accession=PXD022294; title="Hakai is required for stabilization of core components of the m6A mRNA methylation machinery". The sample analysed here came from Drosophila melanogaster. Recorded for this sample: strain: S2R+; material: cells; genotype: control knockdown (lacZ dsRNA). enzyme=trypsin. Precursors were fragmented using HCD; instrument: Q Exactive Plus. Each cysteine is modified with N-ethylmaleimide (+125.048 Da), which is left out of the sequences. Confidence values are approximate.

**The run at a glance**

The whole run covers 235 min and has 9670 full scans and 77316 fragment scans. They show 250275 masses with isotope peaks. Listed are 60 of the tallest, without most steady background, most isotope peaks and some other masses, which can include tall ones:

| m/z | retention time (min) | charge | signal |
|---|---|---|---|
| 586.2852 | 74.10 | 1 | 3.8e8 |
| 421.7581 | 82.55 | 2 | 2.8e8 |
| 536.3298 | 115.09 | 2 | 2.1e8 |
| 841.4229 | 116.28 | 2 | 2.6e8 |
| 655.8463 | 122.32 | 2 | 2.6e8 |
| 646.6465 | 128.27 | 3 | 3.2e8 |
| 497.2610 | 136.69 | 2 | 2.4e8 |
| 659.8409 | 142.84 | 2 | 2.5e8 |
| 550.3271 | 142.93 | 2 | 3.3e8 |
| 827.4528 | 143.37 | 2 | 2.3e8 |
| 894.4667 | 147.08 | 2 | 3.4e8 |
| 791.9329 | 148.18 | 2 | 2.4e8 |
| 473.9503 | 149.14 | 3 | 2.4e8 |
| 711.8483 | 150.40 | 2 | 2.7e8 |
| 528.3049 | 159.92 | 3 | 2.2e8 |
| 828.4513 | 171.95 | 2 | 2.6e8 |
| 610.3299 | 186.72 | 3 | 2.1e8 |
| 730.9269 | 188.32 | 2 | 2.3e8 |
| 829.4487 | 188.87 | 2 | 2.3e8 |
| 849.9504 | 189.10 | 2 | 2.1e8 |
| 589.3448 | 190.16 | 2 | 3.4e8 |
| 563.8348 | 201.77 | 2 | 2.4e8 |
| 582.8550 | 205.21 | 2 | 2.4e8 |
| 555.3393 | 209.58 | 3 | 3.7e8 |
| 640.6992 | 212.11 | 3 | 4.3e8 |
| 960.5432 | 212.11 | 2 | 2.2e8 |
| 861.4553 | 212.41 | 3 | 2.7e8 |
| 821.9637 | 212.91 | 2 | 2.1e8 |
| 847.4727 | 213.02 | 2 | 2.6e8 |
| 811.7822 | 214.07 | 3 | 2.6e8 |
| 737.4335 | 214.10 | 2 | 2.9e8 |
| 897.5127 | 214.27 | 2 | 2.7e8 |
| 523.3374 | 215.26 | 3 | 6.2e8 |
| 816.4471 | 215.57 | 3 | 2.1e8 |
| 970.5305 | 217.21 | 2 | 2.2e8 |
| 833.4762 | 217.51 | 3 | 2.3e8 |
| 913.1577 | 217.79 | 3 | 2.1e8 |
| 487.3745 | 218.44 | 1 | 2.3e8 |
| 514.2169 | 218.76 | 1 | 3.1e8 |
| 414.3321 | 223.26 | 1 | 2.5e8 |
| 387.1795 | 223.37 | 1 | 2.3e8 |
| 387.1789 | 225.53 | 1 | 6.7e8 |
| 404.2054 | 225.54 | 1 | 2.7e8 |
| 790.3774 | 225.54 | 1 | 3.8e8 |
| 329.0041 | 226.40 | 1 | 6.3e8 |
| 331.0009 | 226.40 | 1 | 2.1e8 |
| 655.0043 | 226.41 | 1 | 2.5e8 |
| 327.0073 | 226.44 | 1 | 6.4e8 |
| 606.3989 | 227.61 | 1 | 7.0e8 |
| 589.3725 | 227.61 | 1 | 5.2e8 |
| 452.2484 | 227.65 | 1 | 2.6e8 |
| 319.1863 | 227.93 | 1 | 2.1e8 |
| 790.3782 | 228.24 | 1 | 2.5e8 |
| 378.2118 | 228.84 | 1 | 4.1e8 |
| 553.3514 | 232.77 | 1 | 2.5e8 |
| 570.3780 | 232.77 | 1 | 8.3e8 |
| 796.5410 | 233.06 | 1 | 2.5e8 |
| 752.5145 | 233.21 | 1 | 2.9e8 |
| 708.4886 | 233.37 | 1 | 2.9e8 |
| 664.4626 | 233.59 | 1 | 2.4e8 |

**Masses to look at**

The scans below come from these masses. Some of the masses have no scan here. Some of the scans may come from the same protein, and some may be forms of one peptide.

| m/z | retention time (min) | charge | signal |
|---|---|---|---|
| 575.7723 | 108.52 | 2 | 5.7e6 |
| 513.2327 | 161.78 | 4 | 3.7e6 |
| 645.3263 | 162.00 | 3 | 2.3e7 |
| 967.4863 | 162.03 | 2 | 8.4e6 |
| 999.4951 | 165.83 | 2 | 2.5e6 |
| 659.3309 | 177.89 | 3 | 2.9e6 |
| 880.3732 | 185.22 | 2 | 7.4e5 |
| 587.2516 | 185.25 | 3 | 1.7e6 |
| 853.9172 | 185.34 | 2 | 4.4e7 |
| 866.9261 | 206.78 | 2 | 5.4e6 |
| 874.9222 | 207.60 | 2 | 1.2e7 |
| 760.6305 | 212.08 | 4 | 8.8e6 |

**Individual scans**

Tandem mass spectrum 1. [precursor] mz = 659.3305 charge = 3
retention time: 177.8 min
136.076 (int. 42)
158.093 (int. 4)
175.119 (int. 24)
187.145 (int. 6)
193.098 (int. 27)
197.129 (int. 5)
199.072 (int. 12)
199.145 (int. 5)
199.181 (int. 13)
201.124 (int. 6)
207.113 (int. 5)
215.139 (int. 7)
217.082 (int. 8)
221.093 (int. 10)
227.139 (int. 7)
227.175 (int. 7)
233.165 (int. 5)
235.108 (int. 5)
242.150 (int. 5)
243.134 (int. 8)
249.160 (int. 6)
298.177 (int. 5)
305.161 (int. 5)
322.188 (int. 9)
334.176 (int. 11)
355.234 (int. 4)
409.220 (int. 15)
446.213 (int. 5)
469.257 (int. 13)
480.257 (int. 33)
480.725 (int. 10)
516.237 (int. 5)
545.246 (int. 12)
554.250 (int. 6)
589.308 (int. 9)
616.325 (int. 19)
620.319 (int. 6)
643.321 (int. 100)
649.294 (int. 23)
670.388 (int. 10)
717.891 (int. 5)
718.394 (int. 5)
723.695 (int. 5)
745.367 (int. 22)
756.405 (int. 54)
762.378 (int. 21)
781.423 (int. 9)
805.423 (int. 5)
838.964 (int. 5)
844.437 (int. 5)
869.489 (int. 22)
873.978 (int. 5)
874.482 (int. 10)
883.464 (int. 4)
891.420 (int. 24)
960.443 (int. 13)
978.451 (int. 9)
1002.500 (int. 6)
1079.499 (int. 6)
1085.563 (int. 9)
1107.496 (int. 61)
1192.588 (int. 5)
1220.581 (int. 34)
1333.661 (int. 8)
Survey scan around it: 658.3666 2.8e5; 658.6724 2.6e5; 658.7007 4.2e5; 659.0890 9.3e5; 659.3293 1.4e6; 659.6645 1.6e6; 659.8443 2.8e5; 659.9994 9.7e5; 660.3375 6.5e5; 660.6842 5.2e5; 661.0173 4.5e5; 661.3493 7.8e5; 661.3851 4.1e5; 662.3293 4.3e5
Suggested sequence: (ac)-ARESYIESELIYAYAR
Match probability: 30%
Could also be: -
Annotation: 136.08 is imm. Y, 158.09 is y1-NH3, 175.12 is y1, 199.07 is int ES-H2O, 199.18 is int LI-CO, 215.14 is int IE-CO, 217.08 is int ES, 227.18 is int LI, 235.11 is b4-NH3++, 243.13 is int IE, 409.22 is y3, 446.21 is b7++, 480.26 is y4, 480.73 is b8-H2O++, 545.25 is b9-H2O++, 554.25 is b9++, 643.32 is y5, 649.29 is b5, 756.41 is y6, 762.38 is b6, 869.49 is y7, 891.42 is b7, 960.44 is b8-H2O, 978.45 is b8, 1079.50 is a9, 1085.56 is y9, 1107.50 is b9, 1192.59 is a10, 1220.58 is b10, 1333.66 is b11

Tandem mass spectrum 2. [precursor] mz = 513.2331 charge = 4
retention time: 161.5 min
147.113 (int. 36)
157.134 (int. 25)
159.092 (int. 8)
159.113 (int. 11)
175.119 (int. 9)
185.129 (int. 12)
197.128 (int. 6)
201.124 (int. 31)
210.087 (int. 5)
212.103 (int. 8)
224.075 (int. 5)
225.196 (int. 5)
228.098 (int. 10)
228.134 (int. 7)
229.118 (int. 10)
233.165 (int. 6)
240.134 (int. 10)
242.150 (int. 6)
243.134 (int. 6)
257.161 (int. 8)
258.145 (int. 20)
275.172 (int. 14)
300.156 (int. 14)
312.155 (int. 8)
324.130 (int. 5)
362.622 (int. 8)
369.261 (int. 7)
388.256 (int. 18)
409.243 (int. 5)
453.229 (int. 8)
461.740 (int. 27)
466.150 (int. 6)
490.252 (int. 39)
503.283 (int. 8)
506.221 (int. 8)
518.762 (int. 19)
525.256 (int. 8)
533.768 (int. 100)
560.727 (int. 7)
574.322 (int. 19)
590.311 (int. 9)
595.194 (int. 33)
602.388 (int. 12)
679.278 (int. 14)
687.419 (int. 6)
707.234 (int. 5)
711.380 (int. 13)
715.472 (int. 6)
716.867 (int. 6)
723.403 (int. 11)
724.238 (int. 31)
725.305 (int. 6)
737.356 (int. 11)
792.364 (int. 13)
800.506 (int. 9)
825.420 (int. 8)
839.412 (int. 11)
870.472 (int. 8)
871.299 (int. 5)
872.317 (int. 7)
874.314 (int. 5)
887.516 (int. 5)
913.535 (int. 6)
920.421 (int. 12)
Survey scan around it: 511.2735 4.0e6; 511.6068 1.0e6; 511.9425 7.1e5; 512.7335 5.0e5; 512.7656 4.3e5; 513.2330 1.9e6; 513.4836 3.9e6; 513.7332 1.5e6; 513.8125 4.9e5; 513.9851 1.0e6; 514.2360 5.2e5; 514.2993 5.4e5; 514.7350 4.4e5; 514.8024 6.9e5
Suggested sequence: LADLEEFISGPNHADIQK plus an iron(III) ion in place of three protons (+52.911 Da), site not determined
Match probability: 90%
Could also be: -
Annotation: 147.11 is y1, 157.13 is a2, 185.13 is b2, 201.12 is int IS, 212.10 is int PN, 229.12 is int DL, 242.15 is int IQ, 257.16 is y2-H2O, 258.15 is y2-NH3, 275.17 is y2, 300.16 is b3, 324.13 is int HAD, 388.26 is y3, 453.23 is y8-NH3++, 461.74 is y8++, 490.25 is y9++, 503.28 is y4, 525.26 is y10-NH3++, 533.77 is y10++, 574.32 is y5, 590.31 is y11++, 595.19 is b5, 711.38 is y6, 724.24 is b6, 825.42 is y7, 871.30 is b7

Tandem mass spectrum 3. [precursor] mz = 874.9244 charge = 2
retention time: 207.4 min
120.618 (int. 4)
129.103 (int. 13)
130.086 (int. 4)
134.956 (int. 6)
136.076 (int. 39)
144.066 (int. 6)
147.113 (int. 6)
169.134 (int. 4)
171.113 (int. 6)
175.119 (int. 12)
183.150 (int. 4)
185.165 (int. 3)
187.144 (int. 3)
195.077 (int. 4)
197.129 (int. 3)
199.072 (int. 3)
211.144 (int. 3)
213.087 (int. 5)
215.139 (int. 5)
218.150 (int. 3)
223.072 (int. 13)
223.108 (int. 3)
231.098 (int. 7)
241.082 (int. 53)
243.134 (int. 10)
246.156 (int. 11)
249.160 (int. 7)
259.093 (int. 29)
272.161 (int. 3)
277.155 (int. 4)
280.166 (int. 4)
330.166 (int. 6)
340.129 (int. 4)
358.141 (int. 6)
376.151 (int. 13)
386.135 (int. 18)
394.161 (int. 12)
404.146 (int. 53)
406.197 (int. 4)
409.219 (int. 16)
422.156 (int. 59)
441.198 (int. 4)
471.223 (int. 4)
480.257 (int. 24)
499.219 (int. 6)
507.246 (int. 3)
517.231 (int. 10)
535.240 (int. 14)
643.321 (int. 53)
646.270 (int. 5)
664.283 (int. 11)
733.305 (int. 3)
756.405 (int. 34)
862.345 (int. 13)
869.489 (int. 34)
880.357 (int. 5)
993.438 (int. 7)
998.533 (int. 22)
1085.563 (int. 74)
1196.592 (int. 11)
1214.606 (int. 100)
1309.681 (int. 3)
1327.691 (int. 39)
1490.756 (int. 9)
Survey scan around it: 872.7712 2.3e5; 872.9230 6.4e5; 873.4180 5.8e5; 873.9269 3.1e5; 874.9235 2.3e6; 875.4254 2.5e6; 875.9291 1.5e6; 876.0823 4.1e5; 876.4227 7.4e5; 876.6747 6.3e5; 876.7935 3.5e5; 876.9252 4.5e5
Suggested sequence: (ac)-ESYIESELIYAYAR
Match probability: 85%
Could also be: -
Annotation: 136.08 is imm. Y, 144.07 is a1, 175.12 is y1, 215.14 is int IE-CO, 231.10 is a2, 241.08 is b2-H2O, 243.13 is int IE, 246.16 is y2, 249.16 is int YI-CO, 259.09 is b2, 277.16 is int YI, 330.17 is int IES, 394.16 is a3, 404.15 is b3-H2O, 406.20 is int YIE, 409.22 is y3, 422.16 is b3, 480.26 is y4, 507.25 is a4, 517.23 is b4-H2O, 535.24 is b4, 643.32 is y5, 646.27 is b5-H2O, 664.28 is b5, 733.31 is b6-H2O, 756.41 is y6, 862.35 is b7-H2O, 869.49 is y7, 880.36 is b7, 993.44 is b8, 998.53 is y8, 1085.56 is y9, 1196.59 is y10-H2O, 1214.61 is y10, 1309.68 is y11-H2O, 1327.69 is y11, 1490.76 is y12

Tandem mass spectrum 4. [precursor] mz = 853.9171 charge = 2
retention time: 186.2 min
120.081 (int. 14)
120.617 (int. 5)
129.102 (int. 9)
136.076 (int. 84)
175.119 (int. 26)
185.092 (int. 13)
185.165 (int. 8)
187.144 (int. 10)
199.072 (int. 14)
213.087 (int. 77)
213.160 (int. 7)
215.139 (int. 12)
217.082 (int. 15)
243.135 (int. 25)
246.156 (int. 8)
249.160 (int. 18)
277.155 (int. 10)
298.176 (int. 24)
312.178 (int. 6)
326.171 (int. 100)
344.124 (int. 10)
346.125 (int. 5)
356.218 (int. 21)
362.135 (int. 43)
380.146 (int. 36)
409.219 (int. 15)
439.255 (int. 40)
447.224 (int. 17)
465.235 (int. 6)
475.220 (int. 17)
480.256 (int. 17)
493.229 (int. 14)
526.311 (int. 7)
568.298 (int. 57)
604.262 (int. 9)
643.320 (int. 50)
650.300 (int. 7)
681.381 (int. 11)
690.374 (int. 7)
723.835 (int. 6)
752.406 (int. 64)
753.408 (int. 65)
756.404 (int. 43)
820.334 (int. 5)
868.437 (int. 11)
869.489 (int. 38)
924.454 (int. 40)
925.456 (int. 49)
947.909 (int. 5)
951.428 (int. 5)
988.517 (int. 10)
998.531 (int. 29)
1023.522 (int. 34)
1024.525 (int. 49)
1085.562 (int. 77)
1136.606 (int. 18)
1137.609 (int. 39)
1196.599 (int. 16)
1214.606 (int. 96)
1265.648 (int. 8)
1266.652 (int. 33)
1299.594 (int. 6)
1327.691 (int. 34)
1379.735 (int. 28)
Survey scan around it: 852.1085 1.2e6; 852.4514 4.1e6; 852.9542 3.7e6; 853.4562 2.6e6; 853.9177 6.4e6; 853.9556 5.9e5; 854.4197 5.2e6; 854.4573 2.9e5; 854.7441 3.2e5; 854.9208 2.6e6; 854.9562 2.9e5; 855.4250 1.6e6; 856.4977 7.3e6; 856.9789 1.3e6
Against scan 3, this peptide measures about 42.01 Da lighter. The peaks in common include scan 3's y4, y5, y6, y7, y8, y9, y10 and y11. Moved by the same mass: that scan's b2 to 217.08, b3 to 380.15, b4 to 493.23, b8 to 951.43.
Suggested sequence: ESYIESELIYAYAR
Match probability: 99%
Could also be: -
Annotation: 136.08 is imm. Y, 175.12 is y1, 199.07 is b2-H2O, 215.14 is int IE-CO, 217.08 is b2, 243.14 is int IE, 246.16 is y2, 249.16 is int YI-CO, 277.16 is int YI, 346.13 is int ESE, 356.22 is int ELI, 362.14 is b3-H2O, 380.15 is b3, 409.22 is y3, 465.24 is a4, 475.22 is b4-H2O, 480.26 is y4, 493.23 is b4, 604.26 is b5-H2O, 643.32 is y5, 756.40 is y6, 820.33 is b7-H2O, 869.49 is y7, 951.43 is b8, 998.53 is y8, 1085.56 is y9, 1196.60 is y10-H2O, 1214.61 is y10, 1327.69 is y11

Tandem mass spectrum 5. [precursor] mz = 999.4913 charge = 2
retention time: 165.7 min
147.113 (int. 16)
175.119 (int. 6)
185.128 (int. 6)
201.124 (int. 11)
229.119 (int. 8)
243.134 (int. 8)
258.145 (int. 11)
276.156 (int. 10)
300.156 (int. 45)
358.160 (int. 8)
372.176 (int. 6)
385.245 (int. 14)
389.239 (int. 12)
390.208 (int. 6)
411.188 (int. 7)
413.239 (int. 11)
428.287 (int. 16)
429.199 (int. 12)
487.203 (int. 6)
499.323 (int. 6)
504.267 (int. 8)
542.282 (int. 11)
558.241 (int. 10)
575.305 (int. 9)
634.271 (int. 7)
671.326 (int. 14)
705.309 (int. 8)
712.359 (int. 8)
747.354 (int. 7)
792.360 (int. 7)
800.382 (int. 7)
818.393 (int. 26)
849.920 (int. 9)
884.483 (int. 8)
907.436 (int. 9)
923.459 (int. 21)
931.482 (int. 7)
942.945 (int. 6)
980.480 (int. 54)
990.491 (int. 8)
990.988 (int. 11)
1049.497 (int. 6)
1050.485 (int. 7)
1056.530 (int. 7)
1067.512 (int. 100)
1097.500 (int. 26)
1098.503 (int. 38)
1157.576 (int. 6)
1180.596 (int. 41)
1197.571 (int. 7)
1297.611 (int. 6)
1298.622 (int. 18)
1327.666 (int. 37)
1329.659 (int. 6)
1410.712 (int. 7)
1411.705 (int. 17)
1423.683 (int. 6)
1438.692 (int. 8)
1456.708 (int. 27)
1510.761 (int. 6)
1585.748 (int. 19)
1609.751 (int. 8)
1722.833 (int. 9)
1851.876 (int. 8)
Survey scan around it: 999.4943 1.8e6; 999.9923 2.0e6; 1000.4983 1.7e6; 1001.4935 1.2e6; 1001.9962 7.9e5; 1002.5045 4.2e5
Against scan 2, the neutral mass is about 51.94 Da lighter. The peaks in common include that scan's b2, b3 and y1.
Suggested sequence: LADLEEFISGPNHADIQ(deam)K
Match probability: 99%
Could also be: -
Annotation: 147.11 is y1, 185.13 is b2, 201.12 is int IS, 229.12 is int DL, 243.13 is int LE, 258.15 is y2-H2O, 276.16 is y2, 300.16 is b3, 358.16 is int DLE, 372.18 is int LEE, 385.25 is a4, 389.24 is y3, 413.24 is b4, 429.20 is int ADLE, 487.20 is int DLEE, 504.27 is y4, 542.28 is b5, 575.31 is y5, 671.33 is b6, 712.36 is y6, 800.38 is b7-H2O, 818.39 is b7, 849.92 is y15++, 907.44 is y16++, 923.46 is y8, 931.48 is b8, 942.95 is y17++, 980.48 is y9, 990.49 is parent-H2O++, 990.99 is parent-NH3++, 1049.50 is y10-H2O, 1050.49 is y10-NH3, 1067.51 is y10, 1180.60 is y11, 1327.67 is y12, 1423.68 is b13, 1438.69 is y13-H2O, 1456.71 is y13, 1585.75 is y14, 1609.75 is b15, 1722.83 is b16, 1851.88 is b17

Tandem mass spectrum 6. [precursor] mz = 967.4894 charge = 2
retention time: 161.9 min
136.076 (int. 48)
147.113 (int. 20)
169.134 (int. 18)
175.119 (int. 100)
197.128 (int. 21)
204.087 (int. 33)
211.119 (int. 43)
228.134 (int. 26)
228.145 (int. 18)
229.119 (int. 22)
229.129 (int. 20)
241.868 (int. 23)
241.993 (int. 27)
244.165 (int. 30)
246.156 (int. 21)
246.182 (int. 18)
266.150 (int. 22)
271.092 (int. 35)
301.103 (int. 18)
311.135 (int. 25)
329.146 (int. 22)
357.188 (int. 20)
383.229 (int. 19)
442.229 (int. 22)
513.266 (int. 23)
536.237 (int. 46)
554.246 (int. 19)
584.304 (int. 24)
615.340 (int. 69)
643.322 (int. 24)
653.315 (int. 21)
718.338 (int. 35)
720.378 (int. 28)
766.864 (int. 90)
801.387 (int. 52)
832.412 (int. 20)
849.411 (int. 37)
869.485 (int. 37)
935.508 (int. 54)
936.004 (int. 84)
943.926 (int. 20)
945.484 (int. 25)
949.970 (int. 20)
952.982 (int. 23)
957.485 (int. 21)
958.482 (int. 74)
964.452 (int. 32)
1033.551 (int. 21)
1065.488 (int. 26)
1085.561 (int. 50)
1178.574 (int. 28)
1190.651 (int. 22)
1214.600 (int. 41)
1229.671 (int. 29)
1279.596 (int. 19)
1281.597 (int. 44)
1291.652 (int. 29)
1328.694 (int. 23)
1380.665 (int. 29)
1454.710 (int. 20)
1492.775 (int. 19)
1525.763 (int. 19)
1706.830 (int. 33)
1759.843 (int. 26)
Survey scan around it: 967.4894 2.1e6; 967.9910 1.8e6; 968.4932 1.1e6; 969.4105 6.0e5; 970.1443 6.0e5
Compared with scan 4, this peptide measures about 227.14 Da heavier. Shared peaks include that scan's y1, y2, y5, y7, y9 and y10. Shifted by that mass: scan 4's b4 to 720.38 (b6 here), b8 to 1178.57 (b10 here).
Suggested sequence: ARESYIESELIYAYAR
Match probability: 99%
Could also be: -
Annotation: 136.08 is imm. Y, 175.12 is y1, 211.12 is b2-NH3, 228.15 is b2, 229.13 is y2-NH3, 246.16 is y2, 357.19 is b3, 643.32 is y5, 720.38 is b6, 849.41 is b7, 869.49 is y7, 958.48 is parent-H2O++, 1065.49 is b9, 1085.56 is y9, 1178.57 is b10, 1214.60 is y10, 1291.65 is b11, 1454.71 is b12, 1525.76 is b13, 1706.83 is y14, 1759.84 is b15

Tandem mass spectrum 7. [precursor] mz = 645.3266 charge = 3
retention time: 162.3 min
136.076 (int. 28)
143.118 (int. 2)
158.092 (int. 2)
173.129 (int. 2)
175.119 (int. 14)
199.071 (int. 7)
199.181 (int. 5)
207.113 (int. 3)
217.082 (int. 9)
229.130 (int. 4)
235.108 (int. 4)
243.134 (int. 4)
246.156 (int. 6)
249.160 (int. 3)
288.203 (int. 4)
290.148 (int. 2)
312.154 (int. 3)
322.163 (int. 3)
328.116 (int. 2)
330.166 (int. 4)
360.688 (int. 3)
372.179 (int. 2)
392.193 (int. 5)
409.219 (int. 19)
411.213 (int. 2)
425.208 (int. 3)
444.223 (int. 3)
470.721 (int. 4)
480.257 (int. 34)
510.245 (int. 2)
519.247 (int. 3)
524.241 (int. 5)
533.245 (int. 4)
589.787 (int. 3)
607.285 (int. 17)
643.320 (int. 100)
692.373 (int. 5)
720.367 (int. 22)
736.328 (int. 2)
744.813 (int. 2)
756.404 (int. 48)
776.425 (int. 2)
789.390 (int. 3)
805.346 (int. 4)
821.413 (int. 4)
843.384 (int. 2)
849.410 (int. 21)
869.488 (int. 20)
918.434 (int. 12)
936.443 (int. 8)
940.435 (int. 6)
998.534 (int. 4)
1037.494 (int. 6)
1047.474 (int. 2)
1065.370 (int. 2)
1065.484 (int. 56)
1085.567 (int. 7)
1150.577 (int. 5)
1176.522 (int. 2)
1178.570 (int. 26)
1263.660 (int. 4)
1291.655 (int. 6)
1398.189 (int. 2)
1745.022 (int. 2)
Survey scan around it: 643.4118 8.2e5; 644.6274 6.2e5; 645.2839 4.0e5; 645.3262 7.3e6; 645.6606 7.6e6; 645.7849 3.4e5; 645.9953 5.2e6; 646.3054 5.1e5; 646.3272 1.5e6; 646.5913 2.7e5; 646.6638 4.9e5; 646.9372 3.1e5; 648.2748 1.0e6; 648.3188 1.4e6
Same neutral mass as scan 6, at another charge and at about the same time. Recurring here: that scan's b9, b10, b11, y1, y2, y5, y7 and y9.
Suggested sequence: ARESYIESELIYAYAR
Match probability: 99%
Could also be: -
Annotation: 136.08 is imm. Y, 158.09 is y1-NH3, 175.12 is y1, 199.07 is int ES-H2O, 207.11 is int YA-CO, 217.08 is int ES, 229.13 is y2-NH3, 235.11 is int YA, 243.13 is int IE, 246.16 is y2, 312.15 is int IES-H2O, 322.16 is y5++, 330.17 is int IES, 360.69 is b6++, 392.19 is y3-NH3, 409.22 is y3, 425.21 is b7++, 444.22 is b4, 480.26 is y4, 524.24 is b9-H2O++, 533.25 is b9++, 589.79 is b10++, 607.29 is b5, 643.32 is y5, 692.37 is a6, 720.37 is b6, 756.40 is y6, 789.39 is y13++, 821.41 is a7, 849.41 is b7, 869.49 is y7, 918.43 is b8-H2O, 936.44 is b8, 998.53 is y8, 1037.49 is a9, 1047.47 is b9-H2O, 1065.48 is b9, 1085.57 is y9, 1150.58 is a10, 1178.57 is b10, 1263.66 is a11, 1291.66 is b11

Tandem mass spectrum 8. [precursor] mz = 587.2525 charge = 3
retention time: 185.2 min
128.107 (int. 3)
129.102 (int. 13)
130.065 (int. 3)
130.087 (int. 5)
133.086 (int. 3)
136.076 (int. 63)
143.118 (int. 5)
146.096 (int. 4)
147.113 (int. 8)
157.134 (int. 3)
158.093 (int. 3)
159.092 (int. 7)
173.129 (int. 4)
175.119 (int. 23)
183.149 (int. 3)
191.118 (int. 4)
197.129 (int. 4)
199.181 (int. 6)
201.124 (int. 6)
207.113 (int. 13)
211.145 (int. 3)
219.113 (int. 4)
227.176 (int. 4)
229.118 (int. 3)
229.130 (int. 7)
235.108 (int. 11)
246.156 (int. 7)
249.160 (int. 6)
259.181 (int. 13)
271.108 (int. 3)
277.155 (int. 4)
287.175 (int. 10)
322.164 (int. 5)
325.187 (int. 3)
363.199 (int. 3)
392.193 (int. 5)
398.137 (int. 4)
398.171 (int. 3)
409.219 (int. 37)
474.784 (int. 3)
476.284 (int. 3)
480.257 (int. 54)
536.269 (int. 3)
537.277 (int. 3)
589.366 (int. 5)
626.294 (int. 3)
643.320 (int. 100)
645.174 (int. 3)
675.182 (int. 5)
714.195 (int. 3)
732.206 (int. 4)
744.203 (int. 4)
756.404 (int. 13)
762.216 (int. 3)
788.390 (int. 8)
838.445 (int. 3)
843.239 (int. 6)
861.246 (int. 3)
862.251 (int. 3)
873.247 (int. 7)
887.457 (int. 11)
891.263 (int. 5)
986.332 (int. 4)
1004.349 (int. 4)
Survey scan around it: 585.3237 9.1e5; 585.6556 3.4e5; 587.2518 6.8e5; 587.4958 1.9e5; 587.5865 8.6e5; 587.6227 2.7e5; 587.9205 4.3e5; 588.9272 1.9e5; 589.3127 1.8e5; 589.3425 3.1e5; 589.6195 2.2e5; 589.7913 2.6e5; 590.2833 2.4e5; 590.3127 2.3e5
Relative to scan 4, this peptide measures about 52.92 Da heavier. Recurring here: that scan's y1, y2, y3, y4, y5 and y6. Moved by the same mass: that scan's b8 to 1004.35.
Suggested sequence: ESYIESELIYAYAR with an iron(III) ion in place of three protons (+52.911 Da) (unlocalised)
Match probability: 90%
Could also be: -
Annotation: 136.08 is imm. Y, 158.09 is y1-NH3, 175.12 is y1, 199.18 is int LI-CO, 207.11 is int YA-CO, 227.18 is int LI, 229.13 is y2-NH3, 235.11 is int YA, 246.16 is y2, 249.16 is int YI-CO, 277.16 is int YI, 322.16 is y5++, 392.19 is y3-NH3, 398.17 is int YAY, 409.22 is y3, 480.26 is y4, 626.29 is y5-NH3, 643.32 is y5, 675.18 is b5, 744.20 is b6-H2O, 756.40 is y6, 762.22 is b6, 873.25 is b7-H2O, 891.26 is b7, 986.33 is b8-H2O, 1004.35 is b8

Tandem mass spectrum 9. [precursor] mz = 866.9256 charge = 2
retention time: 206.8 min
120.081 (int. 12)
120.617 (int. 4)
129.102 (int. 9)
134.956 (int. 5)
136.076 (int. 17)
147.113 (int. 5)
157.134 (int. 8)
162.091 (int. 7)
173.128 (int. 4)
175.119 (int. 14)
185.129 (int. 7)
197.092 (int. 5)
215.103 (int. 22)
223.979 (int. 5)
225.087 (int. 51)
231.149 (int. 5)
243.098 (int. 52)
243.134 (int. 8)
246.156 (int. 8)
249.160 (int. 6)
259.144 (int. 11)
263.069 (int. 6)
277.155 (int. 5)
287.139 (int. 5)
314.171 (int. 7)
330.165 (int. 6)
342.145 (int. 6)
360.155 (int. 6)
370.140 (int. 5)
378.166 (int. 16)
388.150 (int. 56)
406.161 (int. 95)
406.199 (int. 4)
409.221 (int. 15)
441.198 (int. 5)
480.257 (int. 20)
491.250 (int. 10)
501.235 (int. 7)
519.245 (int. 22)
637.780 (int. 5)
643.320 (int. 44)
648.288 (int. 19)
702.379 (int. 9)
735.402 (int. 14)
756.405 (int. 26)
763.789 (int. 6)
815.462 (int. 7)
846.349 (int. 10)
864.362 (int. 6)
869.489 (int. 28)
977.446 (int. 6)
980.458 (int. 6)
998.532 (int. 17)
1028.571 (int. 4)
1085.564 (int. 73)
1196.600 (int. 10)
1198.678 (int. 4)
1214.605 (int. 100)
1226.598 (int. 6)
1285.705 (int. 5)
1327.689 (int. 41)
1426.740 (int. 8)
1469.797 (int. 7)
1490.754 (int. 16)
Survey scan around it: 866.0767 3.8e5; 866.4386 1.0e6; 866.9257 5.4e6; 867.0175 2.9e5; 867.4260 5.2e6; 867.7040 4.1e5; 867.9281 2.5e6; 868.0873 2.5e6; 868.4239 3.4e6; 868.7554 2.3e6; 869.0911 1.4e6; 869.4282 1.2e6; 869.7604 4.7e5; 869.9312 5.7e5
Compared with scan 4, the neutral mass is about 26.02 Da heavier. The peaks in common include that scan's y4, y5, y6, y7, y8, y9, y10 and y11. Moved by the same mass: scan 4's b2 to 243.10, b3 to 406.16, b4 to 519.25, b8 to 977.45.
Suggested sequence: (+26)-ESYIESELIYAYAR
Match probability: 90%
Could also be: -
Annotation: 136.08 is imm. Y, 175.12 is y1, 215.10 is a2, 225.09 is b2-H2O, 243.10 is b2, 243.13 is int IE, 246.16 is y2, 249.16 is int YI-CO, 277.16 is int YI, 330.17 is int IES, 378.17 is a3, 388.15 is b3-H2O, 406.16 is b3, 406.20 is int YIE, 409.22 is y3, 480.26 is y4, 491.25 is a4, 501.24 is b4-H2O, 519.25 is b4, 643.32 is y5, 648.29 is b5, 756.41 is y6, 846.35 is b7-H2O, 864.36 is b7, 869.49 is y7, 977.45 is b8, 998.53 is y8, 1085.56 is y9, 1196.60 is y10-H2O, 1214.61 is y10, 1327.69 is y11, 1490.75 is y12

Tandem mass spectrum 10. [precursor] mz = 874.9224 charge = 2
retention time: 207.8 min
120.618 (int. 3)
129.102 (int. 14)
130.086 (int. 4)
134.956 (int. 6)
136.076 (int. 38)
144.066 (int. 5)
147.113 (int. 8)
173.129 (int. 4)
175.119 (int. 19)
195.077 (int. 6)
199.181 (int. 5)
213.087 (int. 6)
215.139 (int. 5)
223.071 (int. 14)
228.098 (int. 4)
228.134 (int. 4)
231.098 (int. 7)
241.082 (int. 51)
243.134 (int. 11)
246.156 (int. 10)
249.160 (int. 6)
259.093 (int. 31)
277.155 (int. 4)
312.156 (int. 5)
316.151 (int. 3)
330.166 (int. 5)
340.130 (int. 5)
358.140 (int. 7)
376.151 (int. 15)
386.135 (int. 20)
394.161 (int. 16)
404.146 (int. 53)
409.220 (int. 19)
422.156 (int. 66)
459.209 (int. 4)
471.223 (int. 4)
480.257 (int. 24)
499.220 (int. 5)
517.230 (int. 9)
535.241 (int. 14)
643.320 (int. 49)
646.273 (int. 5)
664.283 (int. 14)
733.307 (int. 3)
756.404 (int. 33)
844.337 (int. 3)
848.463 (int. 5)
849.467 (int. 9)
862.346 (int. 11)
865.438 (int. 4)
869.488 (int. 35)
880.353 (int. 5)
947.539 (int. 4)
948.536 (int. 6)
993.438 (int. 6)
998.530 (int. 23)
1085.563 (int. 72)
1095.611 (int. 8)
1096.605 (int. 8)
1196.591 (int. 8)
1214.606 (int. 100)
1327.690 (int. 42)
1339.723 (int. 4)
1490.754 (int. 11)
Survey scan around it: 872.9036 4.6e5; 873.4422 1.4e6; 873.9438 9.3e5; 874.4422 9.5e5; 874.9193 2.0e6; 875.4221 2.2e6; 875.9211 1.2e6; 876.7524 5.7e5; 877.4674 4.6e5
The same precursor as scan 3 and at about the same time. Recurring here: scan 3's y5, y6, y7, y8, y9, y10, y11 and y12.
Suggested sequence: (ac)-ESYIESELIYAYAR
Match probability: 85%
Could also be: -
Annotation: 136.08 is imm. Y, 144.07 is a1, 175.12 is y1, 215.14 is int IE-CO, 231.10 is a2, 241.08 is b2-H2O, 243.13 is int IE, 246.16 is y2, 249.16 is int YI-CO, 259.09 is b2, 277.16 is int YI, 312.16 is int IES-H2O, 330.17 is int IES, 394.16 is a3, 404.15 is b3-H2O, 409.22 is y3, 422.16 is b3, 459.21 is int IESE, 480.26 is y4, 517.23 is b4-H2O, 535.24 is b4, 643.32 is y5, 646.27 is b5-H2O, 664.28 is b5, 733.31 is b6-H2O, 756.40 is y6, 862.35 is b7-H2O, 869.49 is y7, 880.35 is b7, 993.44 is b8, 998.53 is y8, 1085.56 is y9, 1196.59 is y10-H2O, 1214.61 is y10, 1327.69 is y11, 1490.75 is y12

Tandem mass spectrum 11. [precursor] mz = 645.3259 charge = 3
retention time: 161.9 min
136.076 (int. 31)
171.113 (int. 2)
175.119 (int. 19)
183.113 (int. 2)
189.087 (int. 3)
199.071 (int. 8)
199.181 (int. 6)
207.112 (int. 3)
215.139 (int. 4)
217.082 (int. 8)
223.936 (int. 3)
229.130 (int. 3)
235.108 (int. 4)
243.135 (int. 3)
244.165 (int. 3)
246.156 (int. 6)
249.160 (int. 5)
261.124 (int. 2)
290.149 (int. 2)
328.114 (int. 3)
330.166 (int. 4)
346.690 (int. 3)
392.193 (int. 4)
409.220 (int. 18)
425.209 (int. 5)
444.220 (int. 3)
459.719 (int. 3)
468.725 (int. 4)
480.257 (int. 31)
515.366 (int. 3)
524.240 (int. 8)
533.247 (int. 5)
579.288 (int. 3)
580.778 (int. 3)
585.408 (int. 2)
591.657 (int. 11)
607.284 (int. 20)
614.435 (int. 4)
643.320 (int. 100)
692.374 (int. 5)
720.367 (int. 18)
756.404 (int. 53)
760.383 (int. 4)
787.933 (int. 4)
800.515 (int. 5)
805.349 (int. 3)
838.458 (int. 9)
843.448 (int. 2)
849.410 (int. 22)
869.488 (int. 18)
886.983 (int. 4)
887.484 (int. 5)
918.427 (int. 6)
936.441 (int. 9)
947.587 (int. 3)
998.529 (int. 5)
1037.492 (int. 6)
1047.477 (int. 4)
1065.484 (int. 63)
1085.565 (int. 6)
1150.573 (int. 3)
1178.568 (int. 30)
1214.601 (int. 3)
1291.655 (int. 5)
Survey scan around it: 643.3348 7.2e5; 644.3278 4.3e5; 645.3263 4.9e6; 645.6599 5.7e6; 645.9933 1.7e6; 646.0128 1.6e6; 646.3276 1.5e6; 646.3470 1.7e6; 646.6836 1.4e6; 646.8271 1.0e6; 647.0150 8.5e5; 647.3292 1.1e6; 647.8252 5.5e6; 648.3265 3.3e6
Same precursor as scan 7 and at about the same time. Recurring here: that scan's y2, y3, y4, y5, y6, y7, y8 and y9.
Suggested sequence: ARESYIESELIYAYAR
Match probability: 99%
Could also be: -
Annotation: 136.08 is imm. Y, 175.12 is y1, 189.09 is int ES-CO, 199.07 is int ES-H2O, 207.11 is int YA-CO, 215.14 is int IE-CO, 217.08 is int ES, 229.13 is y2-NH3, 235.11 is int YA, 243.14 is int IE, 246.16 is y2, 330.17 is int IES, 392.19 is y3-NH3, 409.22 is y3, 425.21 is b7++, 444.22 is b4, 459.72 is b8-H2O++, 468.73 is b8++, 480.26 is y4, 524.24 is b9-H2O++, 533.25 is b9++, 579.29 is a5, 580.78 is b10-H2O++, 607.28 is b5, 643.32 is y5, 692.37 is a6, 720.37 is b6, 756.40 is y6, 849.41 is b7, 869.49 is y7, 918.43 is b8-H2O, 936.44 is b8, 998.53 is y8, 1037.49 is a9, 1047.48 is b9-H2O, 1065.48 is b9, 1085.57 is y9, 1150.57 is a10, 1178.57 is b10, 1214.60 is y10, 1291.66 is b11
Probably mixed in: YPTSQFHQFWVVLKR [z=3] - 261.12 is b2, 515.37 is y4, 614.44 is y5, 800.52 is y6, 947.59 is y7

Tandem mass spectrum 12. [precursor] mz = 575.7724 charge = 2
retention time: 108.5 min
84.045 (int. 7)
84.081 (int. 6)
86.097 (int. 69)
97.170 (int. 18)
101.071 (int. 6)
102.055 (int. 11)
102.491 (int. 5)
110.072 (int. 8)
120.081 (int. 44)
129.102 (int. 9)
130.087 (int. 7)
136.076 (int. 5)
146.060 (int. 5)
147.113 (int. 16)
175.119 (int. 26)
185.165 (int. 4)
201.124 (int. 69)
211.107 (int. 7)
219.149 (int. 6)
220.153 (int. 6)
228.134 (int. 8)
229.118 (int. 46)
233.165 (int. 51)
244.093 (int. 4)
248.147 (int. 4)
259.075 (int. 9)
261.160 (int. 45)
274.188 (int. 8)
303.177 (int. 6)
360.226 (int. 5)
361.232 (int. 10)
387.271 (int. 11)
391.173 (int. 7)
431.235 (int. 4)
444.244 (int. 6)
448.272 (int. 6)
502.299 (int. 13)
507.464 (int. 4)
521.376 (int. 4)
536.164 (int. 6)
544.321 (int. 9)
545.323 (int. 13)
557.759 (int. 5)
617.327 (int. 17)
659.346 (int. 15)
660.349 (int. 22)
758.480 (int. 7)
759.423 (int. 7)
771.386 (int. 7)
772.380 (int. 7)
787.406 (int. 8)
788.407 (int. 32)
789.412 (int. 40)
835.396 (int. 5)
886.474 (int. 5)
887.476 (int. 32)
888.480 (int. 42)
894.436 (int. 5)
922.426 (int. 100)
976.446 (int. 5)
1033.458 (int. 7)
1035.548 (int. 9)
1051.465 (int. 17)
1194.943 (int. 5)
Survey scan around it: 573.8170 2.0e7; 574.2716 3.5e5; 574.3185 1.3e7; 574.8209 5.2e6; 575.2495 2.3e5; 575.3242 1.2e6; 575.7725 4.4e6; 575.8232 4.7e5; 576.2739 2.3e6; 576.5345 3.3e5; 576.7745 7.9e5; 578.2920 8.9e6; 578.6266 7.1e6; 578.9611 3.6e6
Suggested sequence: VESW(diox)DDLVR
Match probability: 90%
Could also be: -
Annotation: 84.05 is imm. E-H2O, 86.10 is imm. L/I, 102.06 is imm. E, 175.12 is y1, 201.12 is a2, 211.11 is b2-H2O, 229.12 is b2, 274.19 is y2, 387.27 is y3, 502.30 is y4, 536.16 is int SW(diox)DD, 617.33 is y5, 835.40 is y6, 922.43 is y7, 1033.46 is y8-H2O, 1051.47 is y8

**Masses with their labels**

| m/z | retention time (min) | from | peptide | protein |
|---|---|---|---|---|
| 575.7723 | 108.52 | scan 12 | VESW(diox)DDLVR | Chc |
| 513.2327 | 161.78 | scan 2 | LADLEEFISGPNHADIQK and an iron(III) ion in place of three protons (+52.911 Da), position not fixed by the fragments | Chc |
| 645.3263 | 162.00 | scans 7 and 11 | ARESYIESELIYAYAR | Chc |
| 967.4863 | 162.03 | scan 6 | ARESYIESELIYAYAR | Chc |
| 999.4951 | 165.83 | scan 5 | LADLEEFISGPNHADIQ(deam)K | Chc |
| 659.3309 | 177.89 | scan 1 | (ac)-ARESYIESELIYAYAR (only a guess) | Chc, if the peptide is right |
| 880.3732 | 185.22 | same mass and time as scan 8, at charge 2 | ESYIESELIYAYAR and an iron(III) ion in place of three protons (+52.911 Da), position not fixed by the fragments | Chc |
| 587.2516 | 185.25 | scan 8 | ESYIESELIYAYAR and an iron(III) ion in place of three protons (+52.911 Da), position not fixed by the fragments | Chc |
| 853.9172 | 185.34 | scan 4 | ESYIESELIYAYAR | Chc |
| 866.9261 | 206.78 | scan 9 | (+26)-ESYIESELIYAYAR | Chc |
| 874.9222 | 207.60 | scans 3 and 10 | (ac)-ESYIESELIYAYAR | Chc |
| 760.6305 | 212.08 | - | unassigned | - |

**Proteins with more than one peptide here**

- Scans 2, 3, 4, 5, 6, 7, 8, 9, 10, 11 and 12: 4 peptides of Clathrin heavy chain (Chc, P29742). These scans cover residues 1148-1156, 1165-1180 and 1184-1201 of its 1678 residues. Scan 1 may belong here too.